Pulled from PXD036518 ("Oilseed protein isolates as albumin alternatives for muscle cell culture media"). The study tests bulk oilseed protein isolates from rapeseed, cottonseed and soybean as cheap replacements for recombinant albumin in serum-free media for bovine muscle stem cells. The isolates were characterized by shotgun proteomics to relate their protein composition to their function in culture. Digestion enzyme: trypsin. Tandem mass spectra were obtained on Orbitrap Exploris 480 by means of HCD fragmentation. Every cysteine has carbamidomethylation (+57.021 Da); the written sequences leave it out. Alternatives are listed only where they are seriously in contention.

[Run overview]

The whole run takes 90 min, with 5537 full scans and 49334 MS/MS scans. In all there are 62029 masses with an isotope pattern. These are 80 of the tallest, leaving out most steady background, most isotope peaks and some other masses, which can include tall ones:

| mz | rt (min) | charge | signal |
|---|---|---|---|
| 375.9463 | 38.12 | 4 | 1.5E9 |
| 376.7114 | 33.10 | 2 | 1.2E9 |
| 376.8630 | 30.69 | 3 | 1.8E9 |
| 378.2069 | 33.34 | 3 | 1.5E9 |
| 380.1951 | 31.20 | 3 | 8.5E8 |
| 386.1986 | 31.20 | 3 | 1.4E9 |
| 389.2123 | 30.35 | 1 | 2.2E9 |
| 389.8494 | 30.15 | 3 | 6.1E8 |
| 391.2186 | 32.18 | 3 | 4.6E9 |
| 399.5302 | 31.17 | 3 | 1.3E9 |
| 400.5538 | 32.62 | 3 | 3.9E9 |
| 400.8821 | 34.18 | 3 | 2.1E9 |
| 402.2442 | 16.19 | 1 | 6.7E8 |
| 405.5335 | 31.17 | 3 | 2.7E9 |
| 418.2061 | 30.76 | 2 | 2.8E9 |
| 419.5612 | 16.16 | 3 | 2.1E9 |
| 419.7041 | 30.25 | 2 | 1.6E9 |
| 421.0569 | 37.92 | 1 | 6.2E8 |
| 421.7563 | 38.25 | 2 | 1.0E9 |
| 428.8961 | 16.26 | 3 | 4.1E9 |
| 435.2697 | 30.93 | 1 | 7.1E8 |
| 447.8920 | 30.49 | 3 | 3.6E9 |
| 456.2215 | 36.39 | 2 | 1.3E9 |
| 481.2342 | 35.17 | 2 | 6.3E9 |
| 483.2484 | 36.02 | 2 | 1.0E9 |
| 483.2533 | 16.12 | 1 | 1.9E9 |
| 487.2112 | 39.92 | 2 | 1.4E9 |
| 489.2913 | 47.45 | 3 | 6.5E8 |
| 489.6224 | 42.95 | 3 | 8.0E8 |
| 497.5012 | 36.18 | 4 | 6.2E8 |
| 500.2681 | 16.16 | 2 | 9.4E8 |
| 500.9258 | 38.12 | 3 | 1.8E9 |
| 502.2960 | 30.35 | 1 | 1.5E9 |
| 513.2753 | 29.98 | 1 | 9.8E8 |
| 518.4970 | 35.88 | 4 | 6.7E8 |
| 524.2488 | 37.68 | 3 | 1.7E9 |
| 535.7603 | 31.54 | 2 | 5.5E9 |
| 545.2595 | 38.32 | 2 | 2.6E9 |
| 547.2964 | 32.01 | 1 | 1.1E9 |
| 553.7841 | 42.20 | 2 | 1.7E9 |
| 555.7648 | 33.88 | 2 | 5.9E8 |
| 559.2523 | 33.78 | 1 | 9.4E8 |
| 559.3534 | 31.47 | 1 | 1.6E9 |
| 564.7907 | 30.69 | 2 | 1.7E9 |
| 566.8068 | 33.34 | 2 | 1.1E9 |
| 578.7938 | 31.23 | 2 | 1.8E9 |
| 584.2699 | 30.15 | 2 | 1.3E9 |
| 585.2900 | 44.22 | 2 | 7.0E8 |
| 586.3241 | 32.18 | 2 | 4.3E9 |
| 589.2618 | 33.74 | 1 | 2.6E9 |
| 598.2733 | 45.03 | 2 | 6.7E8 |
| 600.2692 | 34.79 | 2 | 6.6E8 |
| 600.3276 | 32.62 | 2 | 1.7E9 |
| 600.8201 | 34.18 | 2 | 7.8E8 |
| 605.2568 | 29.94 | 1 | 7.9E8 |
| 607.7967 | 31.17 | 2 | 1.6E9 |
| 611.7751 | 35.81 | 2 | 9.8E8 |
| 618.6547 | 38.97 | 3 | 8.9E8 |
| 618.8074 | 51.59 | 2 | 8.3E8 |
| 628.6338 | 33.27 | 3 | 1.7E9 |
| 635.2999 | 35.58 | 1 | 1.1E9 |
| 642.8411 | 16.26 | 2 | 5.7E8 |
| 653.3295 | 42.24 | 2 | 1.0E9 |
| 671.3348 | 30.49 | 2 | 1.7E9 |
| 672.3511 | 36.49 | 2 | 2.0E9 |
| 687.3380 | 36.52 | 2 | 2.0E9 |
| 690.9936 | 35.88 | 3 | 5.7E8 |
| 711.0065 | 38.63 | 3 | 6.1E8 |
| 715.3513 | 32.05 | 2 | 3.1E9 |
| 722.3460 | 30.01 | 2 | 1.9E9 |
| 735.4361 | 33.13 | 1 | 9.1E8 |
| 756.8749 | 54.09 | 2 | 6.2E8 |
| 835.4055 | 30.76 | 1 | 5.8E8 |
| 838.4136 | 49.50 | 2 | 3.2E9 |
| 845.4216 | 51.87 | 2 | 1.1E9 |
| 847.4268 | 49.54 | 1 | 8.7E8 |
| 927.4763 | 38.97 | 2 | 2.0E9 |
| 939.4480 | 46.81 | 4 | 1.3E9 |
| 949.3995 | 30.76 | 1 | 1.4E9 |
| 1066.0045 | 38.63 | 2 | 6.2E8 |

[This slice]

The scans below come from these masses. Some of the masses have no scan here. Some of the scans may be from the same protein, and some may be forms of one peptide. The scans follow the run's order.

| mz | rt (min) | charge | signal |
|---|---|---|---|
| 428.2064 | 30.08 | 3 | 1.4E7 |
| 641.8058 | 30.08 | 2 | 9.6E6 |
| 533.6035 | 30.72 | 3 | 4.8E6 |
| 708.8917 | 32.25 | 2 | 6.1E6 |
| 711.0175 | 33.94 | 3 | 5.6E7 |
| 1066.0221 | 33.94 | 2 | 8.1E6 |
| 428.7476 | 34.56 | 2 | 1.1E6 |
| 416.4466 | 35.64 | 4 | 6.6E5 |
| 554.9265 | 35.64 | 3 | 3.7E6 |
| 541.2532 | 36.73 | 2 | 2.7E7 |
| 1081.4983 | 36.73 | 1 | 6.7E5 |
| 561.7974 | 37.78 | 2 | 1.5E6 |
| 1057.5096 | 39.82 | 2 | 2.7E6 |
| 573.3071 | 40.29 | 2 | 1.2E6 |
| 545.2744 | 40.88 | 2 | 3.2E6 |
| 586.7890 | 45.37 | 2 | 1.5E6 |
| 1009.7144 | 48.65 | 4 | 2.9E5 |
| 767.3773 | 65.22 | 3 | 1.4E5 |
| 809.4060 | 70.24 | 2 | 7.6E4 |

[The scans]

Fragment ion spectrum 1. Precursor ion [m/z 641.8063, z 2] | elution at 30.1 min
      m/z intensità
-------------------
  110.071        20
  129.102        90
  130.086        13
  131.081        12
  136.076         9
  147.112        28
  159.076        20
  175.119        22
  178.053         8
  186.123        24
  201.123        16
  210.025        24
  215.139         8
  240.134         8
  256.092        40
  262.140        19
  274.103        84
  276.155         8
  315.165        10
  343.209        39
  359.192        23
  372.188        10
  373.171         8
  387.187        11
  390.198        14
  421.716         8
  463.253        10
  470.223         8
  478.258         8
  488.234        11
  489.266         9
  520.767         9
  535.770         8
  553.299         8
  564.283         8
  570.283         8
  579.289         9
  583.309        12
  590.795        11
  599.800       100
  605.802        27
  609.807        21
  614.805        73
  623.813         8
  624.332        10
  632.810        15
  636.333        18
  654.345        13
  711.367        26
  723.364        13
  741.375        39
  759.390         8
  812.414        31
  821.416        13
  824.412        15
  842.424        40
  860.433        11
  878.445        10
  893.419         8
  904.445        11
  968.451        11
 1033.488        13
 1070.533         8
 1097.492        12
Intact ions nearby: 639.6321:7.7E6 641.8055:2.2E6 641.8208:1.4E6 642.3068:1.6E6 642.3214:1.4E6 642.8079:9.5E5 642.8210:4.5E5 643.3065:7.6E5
Peptide matches:
1. GKEM[Oxidation]GQFVQDK: 0.99
From: Oleosin (DARMORV10_C04P47220.1, A0A816JS72)
What each peak is:
147.112 → y1
262.140 → y2
390.198 → y3
489.266 → y4
636.333 → y5
821.416 → y7
968.451 → y8
1097.492 → y9
186.123 → b2
315.165 → b3
893.419 → b8
129.102 → y1-H2O
130.086 → y1-NH3
372.188 → y3-H2O
373.171 → y3-NH3
904.445 → y8-CH4SO
1033.488 → y9-CH4SO
609.807 → p-CH4SO^2+

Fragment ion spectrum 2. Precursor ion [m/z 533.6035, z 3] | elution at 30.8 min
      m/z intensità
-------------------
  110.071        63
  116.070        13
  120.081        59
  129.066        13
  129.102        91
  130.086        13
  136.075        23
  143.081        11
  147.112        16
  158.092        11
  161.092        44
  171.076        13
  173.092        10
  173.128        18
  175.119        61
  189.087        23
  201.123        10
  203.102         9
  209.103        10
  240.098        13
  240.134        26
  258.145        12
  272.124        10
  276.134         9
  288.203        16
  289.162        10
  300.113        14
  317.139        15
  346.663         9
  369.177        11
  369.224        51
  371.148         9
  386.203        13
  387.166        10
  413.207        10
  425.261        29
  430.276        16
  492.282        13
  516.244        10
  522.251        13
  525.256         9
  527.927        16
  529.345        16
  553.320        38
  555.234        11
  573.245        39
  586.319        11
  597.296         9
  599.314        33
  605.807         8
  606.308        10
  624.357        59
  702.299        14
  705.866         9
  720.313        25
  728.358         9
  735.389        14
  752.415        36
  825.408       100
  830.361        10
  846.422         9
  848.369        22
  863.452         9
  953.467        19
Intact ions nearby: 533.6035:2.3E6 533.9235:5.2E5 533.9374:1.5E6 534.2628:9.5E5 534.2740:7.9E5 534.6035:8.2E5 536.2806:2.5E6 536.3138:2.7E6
Peptide matches:
1. TSTVEKQPETEPPR: 0.99
From: UspA domain-containing protein (HID58_011233, A0ABQ8E099)
What each peak is:
175.119 → y1
369.224 → y3
599.314 → y5
728.358 → y6
825.408 → y7
413.207 → y7^2+
953.467 → y8
605.807 → y10^2+
705.866 → y12^2+
189.087 → b2
158.092 → y1-NH3
597.296 → y10-NH3^2+
171.076 → b2-H2O
272.124 → b3-H2O
161.092 → a2
527.927 → p-NH3^3+
386.203 → int. EKQ
606.308 → y10^2+ M+1

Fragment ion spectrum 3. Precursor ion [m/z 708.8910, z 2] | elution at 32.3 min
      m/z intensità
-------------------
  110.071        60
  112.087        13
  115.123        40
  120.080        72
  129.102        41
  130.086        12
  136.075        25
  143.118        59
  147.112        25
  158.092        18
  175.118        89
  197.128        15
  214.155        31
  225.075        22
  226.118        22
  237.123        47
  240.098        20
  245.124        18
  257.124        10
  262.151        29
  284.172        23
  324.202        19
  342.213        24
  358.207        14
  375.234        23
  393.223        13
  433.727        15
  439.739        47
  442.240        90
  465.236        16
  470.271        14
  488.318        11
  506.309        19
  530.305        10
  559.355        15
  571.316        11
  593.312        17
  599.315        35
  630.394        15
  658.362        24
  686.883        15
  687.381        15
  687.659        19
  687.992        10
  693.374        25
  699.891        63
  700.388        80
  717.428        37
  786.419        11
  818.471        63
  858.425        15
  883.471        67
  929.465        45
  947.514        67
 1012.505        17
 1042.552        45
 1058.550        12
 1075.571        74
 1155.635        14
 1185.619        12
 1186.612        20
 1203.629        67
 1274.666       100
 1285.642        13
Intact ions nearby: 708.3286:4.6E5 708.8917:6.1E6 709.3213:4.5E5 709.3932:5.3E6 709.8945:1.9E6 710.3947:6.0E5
Peptide matches:
1. K[Methyl]AQQETSAALLSR: 0.90
From: UspA domain-containing protein (HID58_011233, A0ABQ8E099)
What each peak is:
175.118 → y1
262.151 → y2
375.234 → y3
488.318 → y4
559.355 → y5
630.394 → y6
717.428 → y7
818.471 → y8
947.514 → y9
1075.571 → y10
1203.629 → y11
1274.666 → y12
214.155 → b2
342.213 → b3
470.271 → b4
599.315 → b5
858.425 → b8
929.465 → b9
465.236 → b9^2+
1042.552 → b10
1155.635 → b11
158.092 → y1-NH3
245.124 → y2-NH3
358.207 → y3-NH3
1058.550 → y10-NH3
1185.619 → y11-H2O
1186.612 → y11-NH3
593.312 → y11-H2O^2+
197.128 → b2-NH3
324.202 → b3-H2O
115.123 → a1
571.316 → a5
699.891 → p-H2O^2+
257.124 → int. QQ
112.087 → Imm-R-NH3
700.388 → p-H2O^2+ M+1

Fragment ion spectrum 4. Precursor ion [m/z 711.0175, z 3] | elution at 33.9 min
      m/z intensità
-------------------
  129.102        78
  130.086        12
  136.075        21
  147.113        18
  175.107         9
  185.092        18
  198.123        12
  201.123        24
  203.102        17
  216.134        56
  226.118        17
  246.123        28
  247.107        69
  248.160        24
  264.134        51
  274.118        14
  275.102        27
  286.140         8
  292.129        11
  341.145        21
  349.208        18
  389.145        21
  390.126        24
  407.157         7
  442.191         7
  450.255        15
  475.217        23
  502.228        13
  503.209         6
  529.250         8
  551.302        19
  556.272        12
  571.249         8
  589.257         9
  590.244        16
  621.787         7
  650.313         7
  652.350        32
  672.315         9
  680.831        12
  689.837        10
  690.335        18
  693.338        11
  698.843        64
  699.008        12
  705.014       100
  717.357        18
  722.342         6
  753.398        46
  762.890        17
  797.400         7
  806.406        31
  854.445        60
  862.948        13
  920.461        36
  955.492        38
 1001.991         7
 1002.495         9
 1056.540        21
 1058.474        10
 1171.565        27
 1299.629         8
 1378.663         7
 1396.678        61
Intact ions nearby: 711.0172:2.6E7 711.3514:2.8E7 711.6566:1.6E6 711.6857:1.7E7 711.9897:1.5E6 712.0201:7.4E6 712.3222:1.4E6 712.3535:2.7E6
Peptide matches:
1. QYDISKPQDTTTTTTTTTK: 0.99
From: Oleosin (DARMORV10_C04P47220.1, A0A816JS72)
What each peak is:
147.113 → y1
248.160 → y2
349.208 → y3
175.107 → y3^2+
450.255 → y4
551.302 → y5
652.350 → y6
753.398 → y7
854.445 → y8
955.492 → y9
1056.540 → y10
1171.565 → y11
1299.629 → y12
650.313 → y12^2+
1396.678 → y13
698.843 → y13^2+
762.890 → y14^2+
806.406 → y15^2+
862.948 → y16^2+
920.461 → y17^2+
1001.991 → y18^2+
292.129 → b2
407.157 → b3
129.102 → y1-H2O
130.086 → y1-NH3
690.335 → y13-NH3^2+
797.400 → y15-H2O^2+
274.118 → b2-H2O
275.102 → b2-NH3
389.145 → b3-H2O
390.126 → b3-NH3
502.228 → b4-H2O
503.209 → b4-NH3
589.257 → b5-H2O
590.244 → b5-NH3
717.357 → b6-H2O
1058.474 → b9-NH3
529.250 → b9-H2O^2+
264.134 → a2
705.014 → p-H2O^3+
185.092 → int. TT-H2O
198.123 → int. PQ-CO
201.123 → int. IS
203.102 → int. TT
216.134 → int. SK
226.118 → int. PQ
341.145 → int. PQD
442.191 → int. PQDT
136.075 → Imm-Y
1002.495 → y18^2+ M+1

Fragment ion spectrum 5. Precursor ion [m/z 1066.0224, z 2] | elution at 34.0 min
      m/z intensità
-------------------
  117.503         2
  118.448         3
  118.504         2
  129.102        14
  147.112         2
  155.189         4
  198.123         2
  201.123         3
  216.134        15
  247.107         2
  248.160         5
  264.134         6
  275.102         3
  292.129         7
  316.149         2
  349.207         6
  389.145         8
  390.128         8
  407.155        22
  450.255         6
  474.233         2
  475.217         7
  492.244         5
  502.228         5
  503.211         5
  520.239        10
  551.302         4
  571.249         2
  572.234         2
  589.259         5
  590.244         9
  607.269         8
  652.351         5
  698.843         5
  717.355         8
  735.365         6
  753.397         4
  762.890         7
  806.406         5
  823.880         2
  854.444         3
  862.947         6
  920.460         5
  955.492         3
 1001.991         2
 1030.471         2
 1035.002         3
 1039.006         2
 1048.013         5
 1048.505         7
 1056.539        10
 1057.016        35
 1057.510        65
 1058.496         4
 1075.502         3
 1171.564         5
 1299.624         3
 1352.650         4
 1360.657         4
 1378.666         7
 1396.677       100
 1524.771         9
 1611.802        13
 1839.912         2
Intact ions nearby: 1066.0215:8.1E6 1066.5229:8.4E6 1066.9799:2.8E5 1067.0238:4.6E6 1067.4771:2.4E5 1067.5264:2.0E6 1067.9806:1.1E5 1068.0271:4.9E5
The same neutral mass as scan 4, in a different charge state and at about the same time. The peaks in common include that scan's y12, y13, y13^2+, y14^2+, y15^2+, y16^2+, y17^2+ and y18^2+.
Peptide matches:
1. QYDISKPQDTTTTTTTTTK: 0.99
From: Oleosin (DARMORV10_C04P47220.1, A0A816JS72)
What each peak is:
147.112 → y1
248.160 → y2
349.207 → y3
450.255 → y4
551.302 → y5
652.351 → y6
753.397 → y7
854.444 → y8
955.492 → y9
1056.539 → y10
1171.564 → y11
1299.624 → y12
1396.677 → y13
698.843 → y13^2+
1524.771 → y14
762.890 → y14^2+
1611.802 → y15
806.406 → y15^2+
862.947 → y16^2+
1839.912 → y17
920.460 → y17^2+
1001.991 → y18^2+
292.129 → b2
407.155 → b3
520.239 → b4
607.269 → b5
735.365 → b6
1075.502 → b9
129.102 → y1-H2O
275.102 → b2-NH3
389.145 → b3-H2O
390.128 → b3-NH3
502.228 → b4-H2O
503.211 → b4-NH3
589.259 → b5-H2O
590.244 → b5-NH3
717.355 → b6-H2O
264.134 → a2
492.244 → a4
1057.016 → p-H2O^2+
1057.510 → p-NH3^2+
198.123 → int. SK-H2O
201.123 → int. IS
216.134 → int. SK
316.149 → int. DIS

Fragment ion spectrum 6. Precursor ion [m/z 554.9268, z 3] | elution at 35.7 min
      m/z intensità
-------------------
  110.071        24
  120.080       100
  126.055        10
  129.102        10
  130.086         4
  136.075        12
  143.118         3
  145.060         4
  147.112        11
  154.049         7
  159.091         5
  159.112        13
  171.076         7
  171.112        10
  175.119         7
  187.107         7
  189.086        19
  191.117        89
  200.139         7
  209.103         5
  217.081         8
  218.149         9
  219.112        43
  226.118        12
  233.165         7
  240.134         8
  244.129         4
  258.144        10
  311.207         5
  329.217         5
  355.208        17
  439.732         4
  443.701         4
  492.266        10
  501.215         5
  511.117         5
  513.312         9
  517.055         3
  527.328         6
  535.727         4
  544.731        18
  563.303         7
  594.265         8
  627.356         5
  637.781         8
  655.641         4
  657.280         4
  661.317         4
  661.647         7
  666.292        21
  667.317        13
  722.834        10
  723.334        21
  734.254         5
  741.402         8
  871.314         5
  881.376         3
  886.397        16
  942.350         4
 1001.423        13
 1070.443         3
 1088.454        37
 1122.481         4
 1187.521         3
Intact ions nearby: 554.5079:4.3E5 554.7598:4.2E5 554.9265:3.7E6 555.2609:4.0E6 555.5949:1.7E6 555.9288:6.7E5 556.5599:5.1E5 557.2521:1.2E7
Peptide matches:
1. AFLGSVSDYCAHHAK: 0.99
From: UspA domain-containing protein (HID58_011233, A0ABQ8E099)
What each peak is:
147.112 → y1
218.149 → y2
355.208 → y3
492.266 → y4
563.303 → y5
723.334 → y6
886.397 → y7
443.701 → y7^2+
1001.423 → y8
501.215 → y8^2+
1088.454 → y9
544.731 → y9^2+
1187.521 → y10
594.265 → y10^2+
637.781 → y11^2+
666.292 → y12^2+
722.834 → y13^2+
219.112 → b2
129.102 → y1-H2O
130.086 → y1-NH3
200.139 → y2-H2O
1070.443 → y9-H2O
535.727 → y9-H2O^2+
657.280 → y12-H2O^2+
191.117 → a2
143.118 → int. LG-CO
145.060 → int. GS
159.112 → int. SV-CO
171.112 → int. LG
187.107 → int. SV
209.103 → int. AH
226.118 → int. GSV-H2O
240.134 → int. LGS-H2O
244.129 → int. GSV
258.144 → int. LGS
110.071 → Imm-H
120.080 → Imm-F
136.075 → Imm-Y

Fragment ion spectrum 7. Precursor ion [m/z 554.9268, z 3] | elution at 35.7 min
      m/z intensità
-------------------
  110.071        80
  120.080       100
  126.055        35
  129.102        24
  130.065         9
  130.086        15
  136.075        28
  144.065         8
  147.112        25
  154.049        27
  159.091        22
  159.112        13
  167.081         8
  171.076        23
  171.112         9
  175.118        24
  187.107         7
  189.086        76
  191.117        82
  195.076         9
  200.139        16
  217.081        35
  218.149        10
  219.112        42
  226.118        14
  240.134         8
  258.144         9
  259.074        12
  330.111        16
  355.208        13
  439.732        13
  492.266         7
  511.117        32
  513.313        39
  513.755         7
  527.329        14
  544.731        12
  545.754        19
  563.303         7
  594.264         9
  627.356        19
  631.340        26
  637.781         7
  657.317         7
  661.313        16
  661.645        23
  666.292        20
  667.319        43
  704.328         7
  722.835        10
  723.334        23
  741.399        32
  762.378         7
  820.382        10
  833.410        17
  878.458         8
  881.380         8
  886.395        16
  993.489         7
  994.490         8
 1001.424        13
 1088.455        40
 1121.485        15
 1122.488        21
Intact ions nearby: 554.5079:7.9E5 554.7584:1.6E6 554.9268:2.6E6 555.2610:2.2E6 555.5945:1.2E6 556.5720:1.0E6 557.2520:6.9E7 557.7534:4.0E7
The same precursor as scan 6 and at about the same time. Shared peaks include scan 6's y7, y8, y9, y9^2+, y10^2+, y11^2+, y12^2+ and y13^2+.
Peptide matches:
1. AFLGSVSDYCAHHAK: 0.99
From: UspA domain-containing protein (HID58_011233, A0ABQ8E099)
What each peak is:
147.112 → y1
218.149 → y2
355.208 → y3
492.266 → y4
563.303 → y5
723.334 → y6
886.395 → y7
1001.424 → y8
1088.455 → y9
544.731 → y9^2+
594.264 → y10^2+
637.781 → y11^2+
666.292 → y12^2+
722.835 → y13^2+
219.112 → b2
129.102 → y1-H2O
130.086 → y1-NH3
200.139 → y2-H2O
191.117 → a2
159.112 → int. SV-CO
171.112 → int. LG
187.107 → int. SV
240.134 → int. LGS-H2O
258.144 → int. LGS
110.071 → Imm-H
120.080 → Imm-F
136.075 → Imm-Y

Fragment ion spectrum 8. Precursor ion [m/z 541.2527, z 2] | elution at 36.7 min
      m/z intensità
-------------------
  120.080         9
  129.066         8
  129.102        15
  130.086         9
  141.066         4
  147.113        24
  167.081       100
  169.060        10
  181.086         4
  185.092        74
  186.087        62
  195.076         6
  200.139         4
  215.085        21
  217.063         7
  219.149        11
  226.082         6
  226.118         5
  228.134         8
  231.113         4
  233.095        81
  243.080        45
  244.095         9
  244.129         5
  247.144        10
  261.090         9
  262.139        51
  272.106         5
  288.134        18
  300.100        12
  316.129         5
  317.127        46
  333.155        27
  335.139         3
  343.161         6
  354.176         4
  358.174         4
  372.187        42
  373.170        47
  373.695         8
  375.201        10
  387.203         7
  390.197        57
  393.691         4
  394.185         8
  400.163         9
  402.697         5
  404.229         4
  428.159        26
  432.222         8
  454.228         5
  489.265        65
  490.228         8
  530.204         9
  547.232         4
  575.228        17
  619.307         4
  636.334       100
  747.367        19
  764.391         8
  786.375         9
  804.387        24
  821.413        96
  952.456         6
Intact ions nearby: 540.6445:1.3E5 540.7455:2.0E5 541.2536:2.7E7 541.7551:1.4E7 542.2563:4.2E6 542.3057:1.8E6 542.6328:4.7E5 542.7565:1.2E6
Against scan 1, this peptide measures about 201.11 Da lighter. The peaks in common include scan 1's y1, y2, y3, y4, y5 and y7.
Peptide matches:
1. EMGQFVQDK: 0.99
From: Oleosin (DARMORV10_C04P47220.1, A0A816JS72)
What each peak is:
147.113 → y1
262.139 → y2
390.197 → y3
489.265 → y4
636.334 → y5
764.391 → y6
821.413 → y7
952.456 → y8
261.090 → b2
129.102 → y1-H2O
130.086 → y1-NH3
244.129 → y2-H2O
372.187 → y3-H2O
373.170 → y3-NH3
619.307 → y5-NH3
747.367 → y6-NH3
373.695 → y6-H2O^2+
804.387 → y7-NH3
402.697 → y7-NH3^2+
243.080 → b2-H2O
300.100 → b3-H2O
428.159 → b4-H2O
575.228 → b5-H2O
233.095 → a2
186.087 → int. GQ
200.139 → int. VQ-CO
219.149 → int. FV-CO
228.134 → int. VQ
244.095 → int. QD
247.144 → int. FV
317.127 → int. MGQ
333.155 → int. GQF
343.161 → int. VQD
375.201 → int. QFV
432.222 → int. GQFV
490.228 → int. FVQD
120.080 → Imm-F

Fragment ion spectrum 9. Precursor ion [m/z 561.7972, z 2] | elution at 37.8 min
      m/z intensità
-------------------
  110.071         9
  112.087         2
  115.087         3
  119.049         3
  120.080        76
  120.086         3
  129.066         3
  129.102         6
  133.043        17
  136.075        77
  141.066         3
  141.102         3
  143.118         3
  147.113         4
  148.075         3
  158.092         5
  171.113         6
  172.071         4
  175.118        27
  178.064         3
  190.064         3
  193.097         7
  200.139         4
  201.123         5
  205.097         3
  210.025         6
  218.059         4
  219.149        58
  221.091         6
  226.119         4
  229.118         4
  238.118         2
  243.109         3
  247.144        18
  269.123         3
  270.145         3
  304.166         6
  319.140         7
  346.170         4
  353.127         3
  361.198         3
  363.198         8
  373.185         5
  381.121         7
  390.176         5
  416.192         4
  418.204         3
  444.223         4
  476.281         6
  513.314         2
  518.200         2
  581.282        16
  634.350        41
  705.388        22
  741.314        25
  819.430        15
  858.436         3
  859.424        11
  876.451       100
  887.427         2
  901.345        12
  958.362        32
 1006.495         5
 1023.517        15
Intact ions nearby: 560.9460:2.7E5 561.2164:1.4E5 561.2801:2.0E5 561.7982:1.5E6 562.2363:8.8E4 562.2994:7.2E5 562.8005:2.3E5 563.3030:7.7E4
Peptide matches:
1. VFGNAASLSTR: 0.75
What each peak is:
175.118 → y1
363.198 → y3
476.281 → y4
634.350 → y6
705.388 → y7
819.430 → y8
876.451 → y9
1023.517 → y10
247.144 → b2
304.166 → b3
418.204 → b4
158.092 → y1-NH3
346.170 → y3-NH3
858.436 → y9-H2O
859.424 → y9-NH3
1006.495 → y10-NH3
219.149 → a2
172.071 → int. GN
201.123 → int. SL
205.097 → int. FG
243.109 → int. GNA
319.140 → int. FGN
390.176 → int. FGNA
112.087 → Imm-R-NH3
120.080 → Imm-F

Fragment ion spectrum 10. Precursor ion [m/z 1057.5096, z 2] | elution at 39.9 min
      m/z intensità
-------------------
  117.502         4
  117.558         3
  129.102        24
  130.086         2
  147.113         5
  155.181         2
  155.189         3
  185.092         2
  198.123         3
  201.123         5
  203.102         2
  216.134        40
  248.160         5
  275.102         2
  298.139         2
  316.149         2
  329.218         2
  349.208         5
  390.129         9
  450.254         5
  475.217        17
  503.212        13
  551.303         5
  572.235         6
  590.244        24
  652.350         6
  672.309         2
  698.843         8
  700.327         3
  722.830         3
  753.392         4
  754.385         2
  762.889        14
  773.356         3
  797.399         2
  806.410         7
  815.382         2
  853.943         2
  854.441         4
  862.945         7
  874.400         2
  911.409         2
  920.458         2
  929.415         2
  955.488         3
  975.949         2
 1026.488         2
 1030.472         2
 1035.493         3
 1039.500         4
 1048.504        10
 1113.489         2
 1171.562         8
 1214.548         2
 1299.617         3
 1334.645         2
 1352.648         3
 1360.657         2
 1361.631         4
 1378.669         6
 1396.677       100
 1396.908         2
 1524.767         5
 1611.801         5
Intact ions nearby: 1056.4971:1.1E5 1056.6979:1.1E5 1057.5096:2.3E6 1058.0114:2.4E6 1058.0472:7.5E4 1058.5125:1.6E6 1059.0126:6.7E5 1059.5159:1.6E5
Against scan 5, this peptide measures about 17.03 Da lighter. The peaks in common include that scan's y13, y13^2+, y14, y14^2+, y15, y15^2+, y16^2+ and y17^2+. Moved by the same mass: scan 5's b2 to 275.102, b3 to 390.129, b4 to 503.212, b5 to 590.244.
Peptide matches:
1. [Gln->pyro-Glu]-QYDISKPQDTTTTTTTTTK: 0.99
From: Oleosin (DARMORV10_C04P47220.1, A0A816JS72)
What each peak is:
147.113 → y1
248.160 → y2
349.208 → y3
450.254 → y4
551.303 → y5
652.350 → y6
753.392 → y7
854.441 → y8
955.488 → y9
1171.562 → y11
1299.617 → y12
1396.677 → y13
698.843 → y13^2+
1524.767 → y14
762.889 → y14^2+
1611.801 → y15
806.410 → y15^2+
862.945 → y16^2+
920.458 → y17^2+
275.102 → b2
390.129 → b3
503.212 → b4
590.244 → b5
815.382 → b7
1361.631 → b12
129.102 → y1-H2O
130.086 → y1-NH3
1039.500 → y10-NH3
1378.669 → y13-H2O
754.385 → y14-NH3^2+
797.399 → y15-H2O^2+
853.943 → y16-H2O^2+
572.235 → b5-H2O
700.327 → b6-H2O
672.309 → b12-H2O^2+
722.830 → b13-H2O^2+
773.356 → b14-H2O^2+
874.400 → b16-H2O^2+
975.949 → b18-NH3^2+
475.217 → a4
1048.504 → p-H2O^2+
185.092 → int. TT-H2O
198.123 → int. SK-H2O
201.123 → int. IS
203.102 → int. TT
216.134 → int. SK
298.139 → int. DIS-H2O
316.149 → int. DIS
329.218 → int. ISK

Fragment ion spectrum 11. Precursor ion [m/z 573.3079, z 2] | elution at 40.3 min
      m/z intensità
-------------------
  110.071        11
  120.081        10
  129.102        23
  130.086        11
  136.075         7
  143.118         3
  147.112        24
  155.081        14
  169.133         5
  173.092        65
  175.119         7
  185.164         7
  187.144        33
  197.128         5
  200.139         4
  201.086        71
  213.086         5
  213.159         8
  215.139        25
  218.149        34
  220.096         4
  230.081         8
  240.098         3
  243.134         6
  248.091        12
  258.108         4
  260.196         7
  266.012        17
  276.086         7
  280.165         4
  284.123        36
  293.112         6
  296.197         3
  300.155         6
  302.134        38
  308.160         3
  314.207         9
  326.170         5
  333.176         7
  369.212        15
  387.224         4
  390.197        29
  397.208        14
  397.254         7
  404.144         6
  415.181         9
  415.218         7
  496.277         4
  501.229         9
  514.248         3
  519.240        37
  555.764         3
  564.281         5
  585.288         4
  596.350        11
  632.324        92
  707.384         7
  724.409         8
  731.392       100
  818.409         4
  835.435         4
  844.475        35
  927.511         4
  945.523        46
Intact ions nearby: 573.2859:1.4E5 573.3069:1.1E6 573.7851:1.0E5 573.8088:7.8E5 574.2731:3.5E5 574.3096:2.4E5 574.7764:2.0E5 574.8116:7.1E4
Peptide matches:
1. AETLVLEGDAK: 0.99
From: UspA domain-containing protein (HID58_011233, A0ABQ8E099)
What each peak is:
147.112 → y1
218.149 → y2
333.176 → y3
390.197 → y4
519.240 → y5
632.324 → y6
731.392 → y7
844.475 → y8
945.523 → y9
201.086 → b2
302.134 → b3
415.218 → b4
129.102 → y1-H2O
130.086 → y1-NH3
200.139 → y2-H2O
501.229 → y5-H2O
927.511 → y9-H2O
284.123 → b3-H2O
397.208 → b4-H2O
496.277 → b5-H2O
173.092 → a2
387.224 → a4
185.164 → int. LV-CO
187.144 → int. TL-CO
197.128 → int. TL-H2O
213.159 → int. LV
215.139 → int. TL
243.134 → int. LE
296.197 → int. TLV-H2O
300.155 → int. LEG
314.207 → int. TLV
415.181 → int. LEGD

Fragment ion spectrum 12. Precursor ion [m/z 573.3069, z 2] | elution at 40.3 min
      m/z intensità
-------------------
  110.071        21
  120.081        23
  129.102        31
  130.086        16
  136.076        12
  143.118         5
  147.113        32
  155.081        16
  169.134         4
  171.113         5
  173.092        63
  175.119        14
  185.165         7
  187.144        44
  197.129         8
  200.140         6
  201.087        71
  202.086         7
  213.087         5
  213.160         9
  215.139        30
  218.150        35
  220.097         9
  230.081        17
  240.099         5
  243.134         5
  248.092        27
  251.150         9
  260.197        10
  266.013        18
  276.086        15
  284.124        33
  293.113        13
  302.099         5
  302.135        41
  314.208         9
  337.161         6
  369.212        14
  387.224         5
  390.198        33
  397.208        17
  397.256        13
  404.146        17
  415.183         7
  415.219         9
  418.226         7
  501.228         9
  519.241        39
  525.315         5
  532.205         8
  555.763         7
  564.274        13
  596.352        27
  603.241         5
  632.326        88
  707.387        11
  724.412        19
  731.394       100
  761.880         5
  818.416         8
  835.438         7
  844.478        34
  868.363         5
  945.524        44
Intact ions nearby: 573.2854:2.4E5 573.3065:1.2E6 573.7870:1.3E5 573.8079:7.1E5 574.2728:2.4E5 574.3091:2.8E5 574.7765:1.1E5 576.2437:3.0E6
Same precursor as scan 11 and at about the same time. The peaks in common include scan 11's y1, y2, y4, y5, y6, y7, y8 and y9.
Peptide matches:
1. AETLVLEGDAK: 0.99
From: UspA domain-containing protein (HID58_011233, A0ABQ8E099)
What each peak is:
147.113 → y1
218.150 → y2
390.198 → y4
519.241 → y5
632.326 → y6
731.394 → y7
844.478 → y8
945.524 → y9
201.087 → b2
302.135 → b3
415.219 → b4
129.102 → y1-H2O
130.086 → y1-NH3
200.140 → y2-H2O
501.228 → y5-H2O
284.124 → b3-H2O
397.208 → b4-H2O
173.092 → a2
387.224 → a4
185.165 → int. LV-CO
187.144 → int. TL-CO
197.129 → int. TL-H2O
213.160 → int. LV
215.139 → int. TL
243.134 → int. LE
302.099 → int. EGD
314.208 → int. TLV
415.183 → int. LEGD

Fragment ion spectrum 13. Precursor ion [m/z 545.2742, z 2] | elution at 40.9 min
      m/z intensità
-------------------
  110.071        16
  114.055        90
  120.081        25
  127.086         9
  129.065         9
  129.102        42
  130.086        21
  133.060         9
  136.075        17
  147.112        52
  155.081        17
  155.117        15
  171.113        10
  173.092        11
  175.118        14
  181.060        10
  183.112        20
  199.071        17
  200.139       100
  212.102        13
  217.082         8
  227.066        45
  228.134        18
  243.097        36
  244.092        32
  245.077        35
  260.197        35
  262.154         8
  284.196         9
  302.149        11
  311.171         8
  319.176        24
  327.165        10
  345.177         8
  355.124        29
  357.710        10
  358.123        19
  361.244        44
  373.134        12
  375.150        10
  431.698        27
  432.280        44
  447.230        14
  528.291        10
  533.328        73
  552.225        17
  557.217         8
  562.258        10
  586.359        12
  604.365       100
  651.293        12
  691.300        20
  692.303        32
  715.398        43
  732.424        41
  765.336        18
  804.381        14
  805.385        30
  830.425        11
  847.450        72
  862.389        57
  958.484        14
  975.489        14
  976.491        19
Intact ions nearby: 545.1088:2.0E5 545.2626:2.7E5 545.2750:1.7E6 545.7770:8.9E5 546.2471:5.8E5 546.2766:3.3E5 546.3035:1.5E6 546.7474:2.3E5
Peptide matches:
1. [Acetyl]-AEDQATATLK: 0.99
From: UspA domain-containing protein (HID58_011233, A0ABQ8E099)
What each peak is:
147.112 → y1
260.197 → y2
361.244 → y3
432.280 → y4
533.328 → y5
604.365 → y6
732.424 → y7
847.450 → y8
976.491 → y9
114.055 → b1
243.097 → b2
358.123 → b3
557.217 → b5
129.102 → y1-H2O
130.086 → y1-NH3
586.359 → y6-H2O
715.398 → y7-NH3
357.710 → y7-H2O^2+
830.425 → y8-NH3
958.484 → y9-H2O
155.081 → int. AT-H2O
173.092 → int. AT
217.082 → int. ED-CO
227.066 → int. ED-H2O
244.092 → int. DQ
245.077 → int. ED
345.177 → int. ATAT
355.124 → int. EDQ-H2O
373.134 → int. EDQ
Looks chimeric with: LGIIEDASNR (2+), giving b2 171.113, y1 175.118, b3 284.196, y4 447.230, y5 562.258, y6 691.300, y7 804.381

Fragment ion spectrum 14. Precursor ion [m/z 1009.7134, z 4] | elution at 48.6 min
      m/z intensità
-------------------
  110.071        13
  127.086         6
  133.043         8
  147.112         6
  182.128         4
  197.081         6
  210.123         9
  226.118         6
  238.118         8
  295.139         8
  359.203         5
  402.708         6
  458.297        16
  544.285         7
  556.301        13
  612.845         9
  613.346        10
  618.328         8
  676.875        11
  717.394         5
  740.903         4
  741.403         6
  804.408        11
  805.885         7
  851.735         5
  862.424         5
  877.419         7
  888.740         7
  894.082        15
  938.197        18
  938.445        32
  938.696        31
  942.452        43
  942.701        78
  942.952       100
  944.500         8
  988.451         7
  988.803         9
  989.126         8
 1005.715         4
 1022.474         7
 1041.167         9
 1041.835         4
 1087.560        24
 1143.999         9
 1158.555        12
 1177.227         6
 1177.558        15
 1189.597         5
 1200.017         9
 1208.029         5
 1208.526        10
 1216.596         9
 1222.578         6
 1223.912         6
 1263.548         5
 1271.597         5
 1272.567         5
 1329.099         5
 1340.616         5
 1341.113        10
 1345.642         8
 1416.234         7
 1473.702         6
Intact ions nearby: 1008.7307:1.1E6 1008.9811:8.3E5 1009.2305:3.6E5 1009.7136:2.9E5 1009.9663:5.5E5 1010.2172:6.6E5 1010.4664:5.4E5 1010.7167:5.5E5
Peptide matches: no peptide assigned

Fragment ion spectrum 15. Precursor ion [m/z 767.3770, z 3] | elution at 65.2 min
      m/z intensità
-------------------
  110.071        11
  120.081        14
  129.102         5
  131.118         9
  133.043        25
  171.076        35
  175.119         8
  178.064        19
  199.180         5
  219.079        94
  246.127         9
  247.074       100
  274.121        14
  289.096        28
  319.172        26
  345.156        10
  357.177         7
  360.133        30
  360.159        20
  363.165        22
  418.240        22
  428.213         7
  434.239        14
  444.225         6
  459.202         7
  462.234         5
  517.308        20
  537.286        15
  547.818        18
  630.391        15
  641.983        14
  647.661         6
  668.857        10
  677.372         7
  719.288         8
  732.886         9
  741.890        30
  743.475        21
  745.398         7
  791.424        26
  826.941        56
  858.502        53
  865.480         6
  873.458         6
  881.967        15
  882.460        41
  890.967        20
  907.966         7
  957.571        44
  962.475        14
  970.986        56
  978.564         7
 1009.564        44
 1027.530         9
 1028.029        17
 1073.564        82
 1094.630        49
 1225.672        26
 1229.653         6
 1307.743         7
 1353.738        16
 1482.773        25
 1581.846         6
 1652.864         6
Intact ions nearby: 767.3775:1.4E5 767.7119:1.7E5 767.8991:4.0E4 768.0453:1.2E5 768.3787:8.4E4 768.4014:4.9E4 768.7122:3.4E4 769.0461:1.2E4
Peptide matches:
1. DMICQAVEQMHVDLLVVGSR: 0.99
From: UspA domain-containing protein (HID58_011233, A0ABQ8E099)
What each peak is:
175.119 → y1
319.172 → y3
418.240 → y4
517.308 → y5
630.391 → y6
743.475 → y7
858.502 → y8
957.571 → y9
1094.630 → y10
547.818 → y10^2+
1225.672 → y11
1353.738 → y12
677.372 → y12^2+
1482.773 → y13
741.890 → y13^2+
1581.846 → y14
791.424 → y14^2+
1652.864 → y15
826.941 → y15^2+
890.967 → y16^2+
970.986 → y17^2+
647.661 → y17^3+
1027.530 → y18^2+
247.074 → b2
360.159 → b3
719.288 → b6
668.857 → y12-NH3^2+
732.886 → y13-H2O^2+
881.967 → y16-H2O^2+
882.460 → y16-NH3^2+
962.475 → y17-NH3^2+
219.079 → a2
246.127 → int. IC-CO
274.121 → int. IC
289.096 → int. CQ
357.177 → int. VEQ
360.133 → int. CQA
428.213 → int. QAVE
459.202 → int. CQAV
110.071 → Imm-H
133.043 → Imm-C(cam)
1028.029 → y18^2+ M+1
Looks chimeric with: SAFGVPEEIIGLM[Oxidation]R (2+), giving b4 363.165, b5 462.234, y9 1073.564, y11 1229.653

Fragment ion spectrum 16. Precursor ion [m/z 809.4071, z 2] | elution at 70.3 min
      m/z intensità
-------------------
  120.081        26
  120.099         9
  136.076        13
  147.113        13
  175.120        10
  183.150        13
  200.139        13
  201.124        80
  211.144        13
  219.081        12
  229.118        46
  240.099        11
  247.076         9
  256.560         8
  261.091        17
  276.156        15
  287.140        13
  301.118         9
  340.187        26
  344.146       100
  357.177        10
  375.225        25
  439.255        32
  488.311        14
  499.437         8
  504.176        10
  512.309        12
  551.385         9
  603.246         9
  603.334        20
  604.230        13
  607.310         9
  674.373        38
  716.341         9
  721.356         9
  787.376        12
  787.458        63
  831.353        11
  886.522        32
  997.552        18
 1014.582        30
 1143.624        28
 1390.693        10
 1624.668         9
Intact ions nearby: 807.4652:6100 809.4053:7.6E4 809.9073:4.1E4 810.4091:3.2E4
Peptide matches:
1. DLDMEQVIADIVEK: 0.99
From: hypothetical protein (BnaA04g14400D, A0A078I7U2)
What each peak is:
147.113 → y1
276.156 → y2
375.225 → y3
488.311 → y4
603.334 → y5
674.373 → y6
787.458 → y7
886.522 → y8
1014.582 → y9
1143.624 → y10
229.118 → b2
344.146 → b3
604.230 → b5
831.353 → b7
997.552 → y9-NH3
201.124 → a2
219.081 → int. DM-CO
247.076 → int. DM
261.091 → int. ME
357.177 → int. EQV
504.176 → int. DMEQ

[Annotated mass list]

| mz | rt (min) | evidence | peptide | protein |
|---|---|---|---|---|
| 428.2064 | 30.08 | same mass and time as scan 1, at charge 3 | GKEM[Oxidation]GQFVQDK | Oleosin (A0A816JS72) |
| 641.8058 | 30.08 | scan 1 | GKEM[Oxidation]GQFVQDK | Oleosin (A0A816JS72) |
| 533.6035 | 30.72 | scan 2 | TSTVEKQPETEPPR | UspA domain-containing protein (A0ABQ8E099) |
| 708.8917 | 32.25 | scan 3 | K[Methyl]AQQETSAALLSR | UspA domain-containing protein (A0ABQ8E099) |
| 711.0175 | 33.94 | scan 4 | QYDISKPQDTTTTTTTTTK | Oleosin (A0A816JS72) |
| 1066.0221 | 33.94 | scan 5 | QYDISKPQDTTTTTTTTTK | Oleosin (A0A816JS72) |
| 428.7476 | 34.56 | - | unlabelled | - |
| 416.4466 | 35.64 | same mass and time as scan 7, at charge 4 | AFLGSVSDYCAHHAK | UspA domain-containing protein (A0ABQ8E099) |
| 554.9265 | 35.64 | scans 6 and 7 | AFLGSVSDYCAHHAK | UspA domain-containing protein (A0ABQ8E099) |
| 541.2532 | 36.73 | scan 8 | EMGQFVQDK | Oleosin (A0A816JS72) |
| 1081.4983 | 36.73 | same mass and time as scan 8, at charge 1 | EMGQFVQDK | Oleosin (A0A816JS72) |
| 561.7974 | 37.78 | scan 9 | VFGNAASLSTR (uncertain) | - |
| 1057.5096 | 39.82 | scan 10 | [Gln->pyro-Glu]-QYDISKPQDTTTTTTTTTK | Oleosin (A0A816JS72) |
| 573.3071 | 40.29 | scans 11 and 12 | AETLVLEGDAK | UspA domain-containing protein (A0ABQ8E099) |
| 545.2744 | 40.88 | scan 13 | [Acetyl]-AEDQATATLK | UspA domain-containing protein (A0ABQ8E099) |
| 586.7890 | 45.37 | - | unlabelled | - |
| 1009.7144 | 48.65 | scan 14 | unlabelled | - |
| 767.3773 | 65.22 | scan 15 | DMICQAVEQMHVDLLVVGSR | UspA domain-containing protein (A0ABQ8E099) |
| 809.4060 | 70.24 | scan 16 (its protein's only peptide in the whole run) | DLDMEQVIADIVEK | hypothetical protein (A0A078I7U2) (rests on one peptide) |

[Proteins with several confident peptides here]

- Scans 1, 4, 5, 8 and 10: 3 peptides of Oleosin (DARMORV10_C04P47220.1, A0A816JS72). These scans cover residues 215-225 and 231-249 of its 258 residues.
- Scans 2, 3, 6, 7, 11, 12, 13 and 15: 6 peptides of UspA domain-containing protein (HID58_011233, A0ABQ8E099). These scans cover residues 2-25, 112-124, 136-166 and 174-188 of its 202 residues.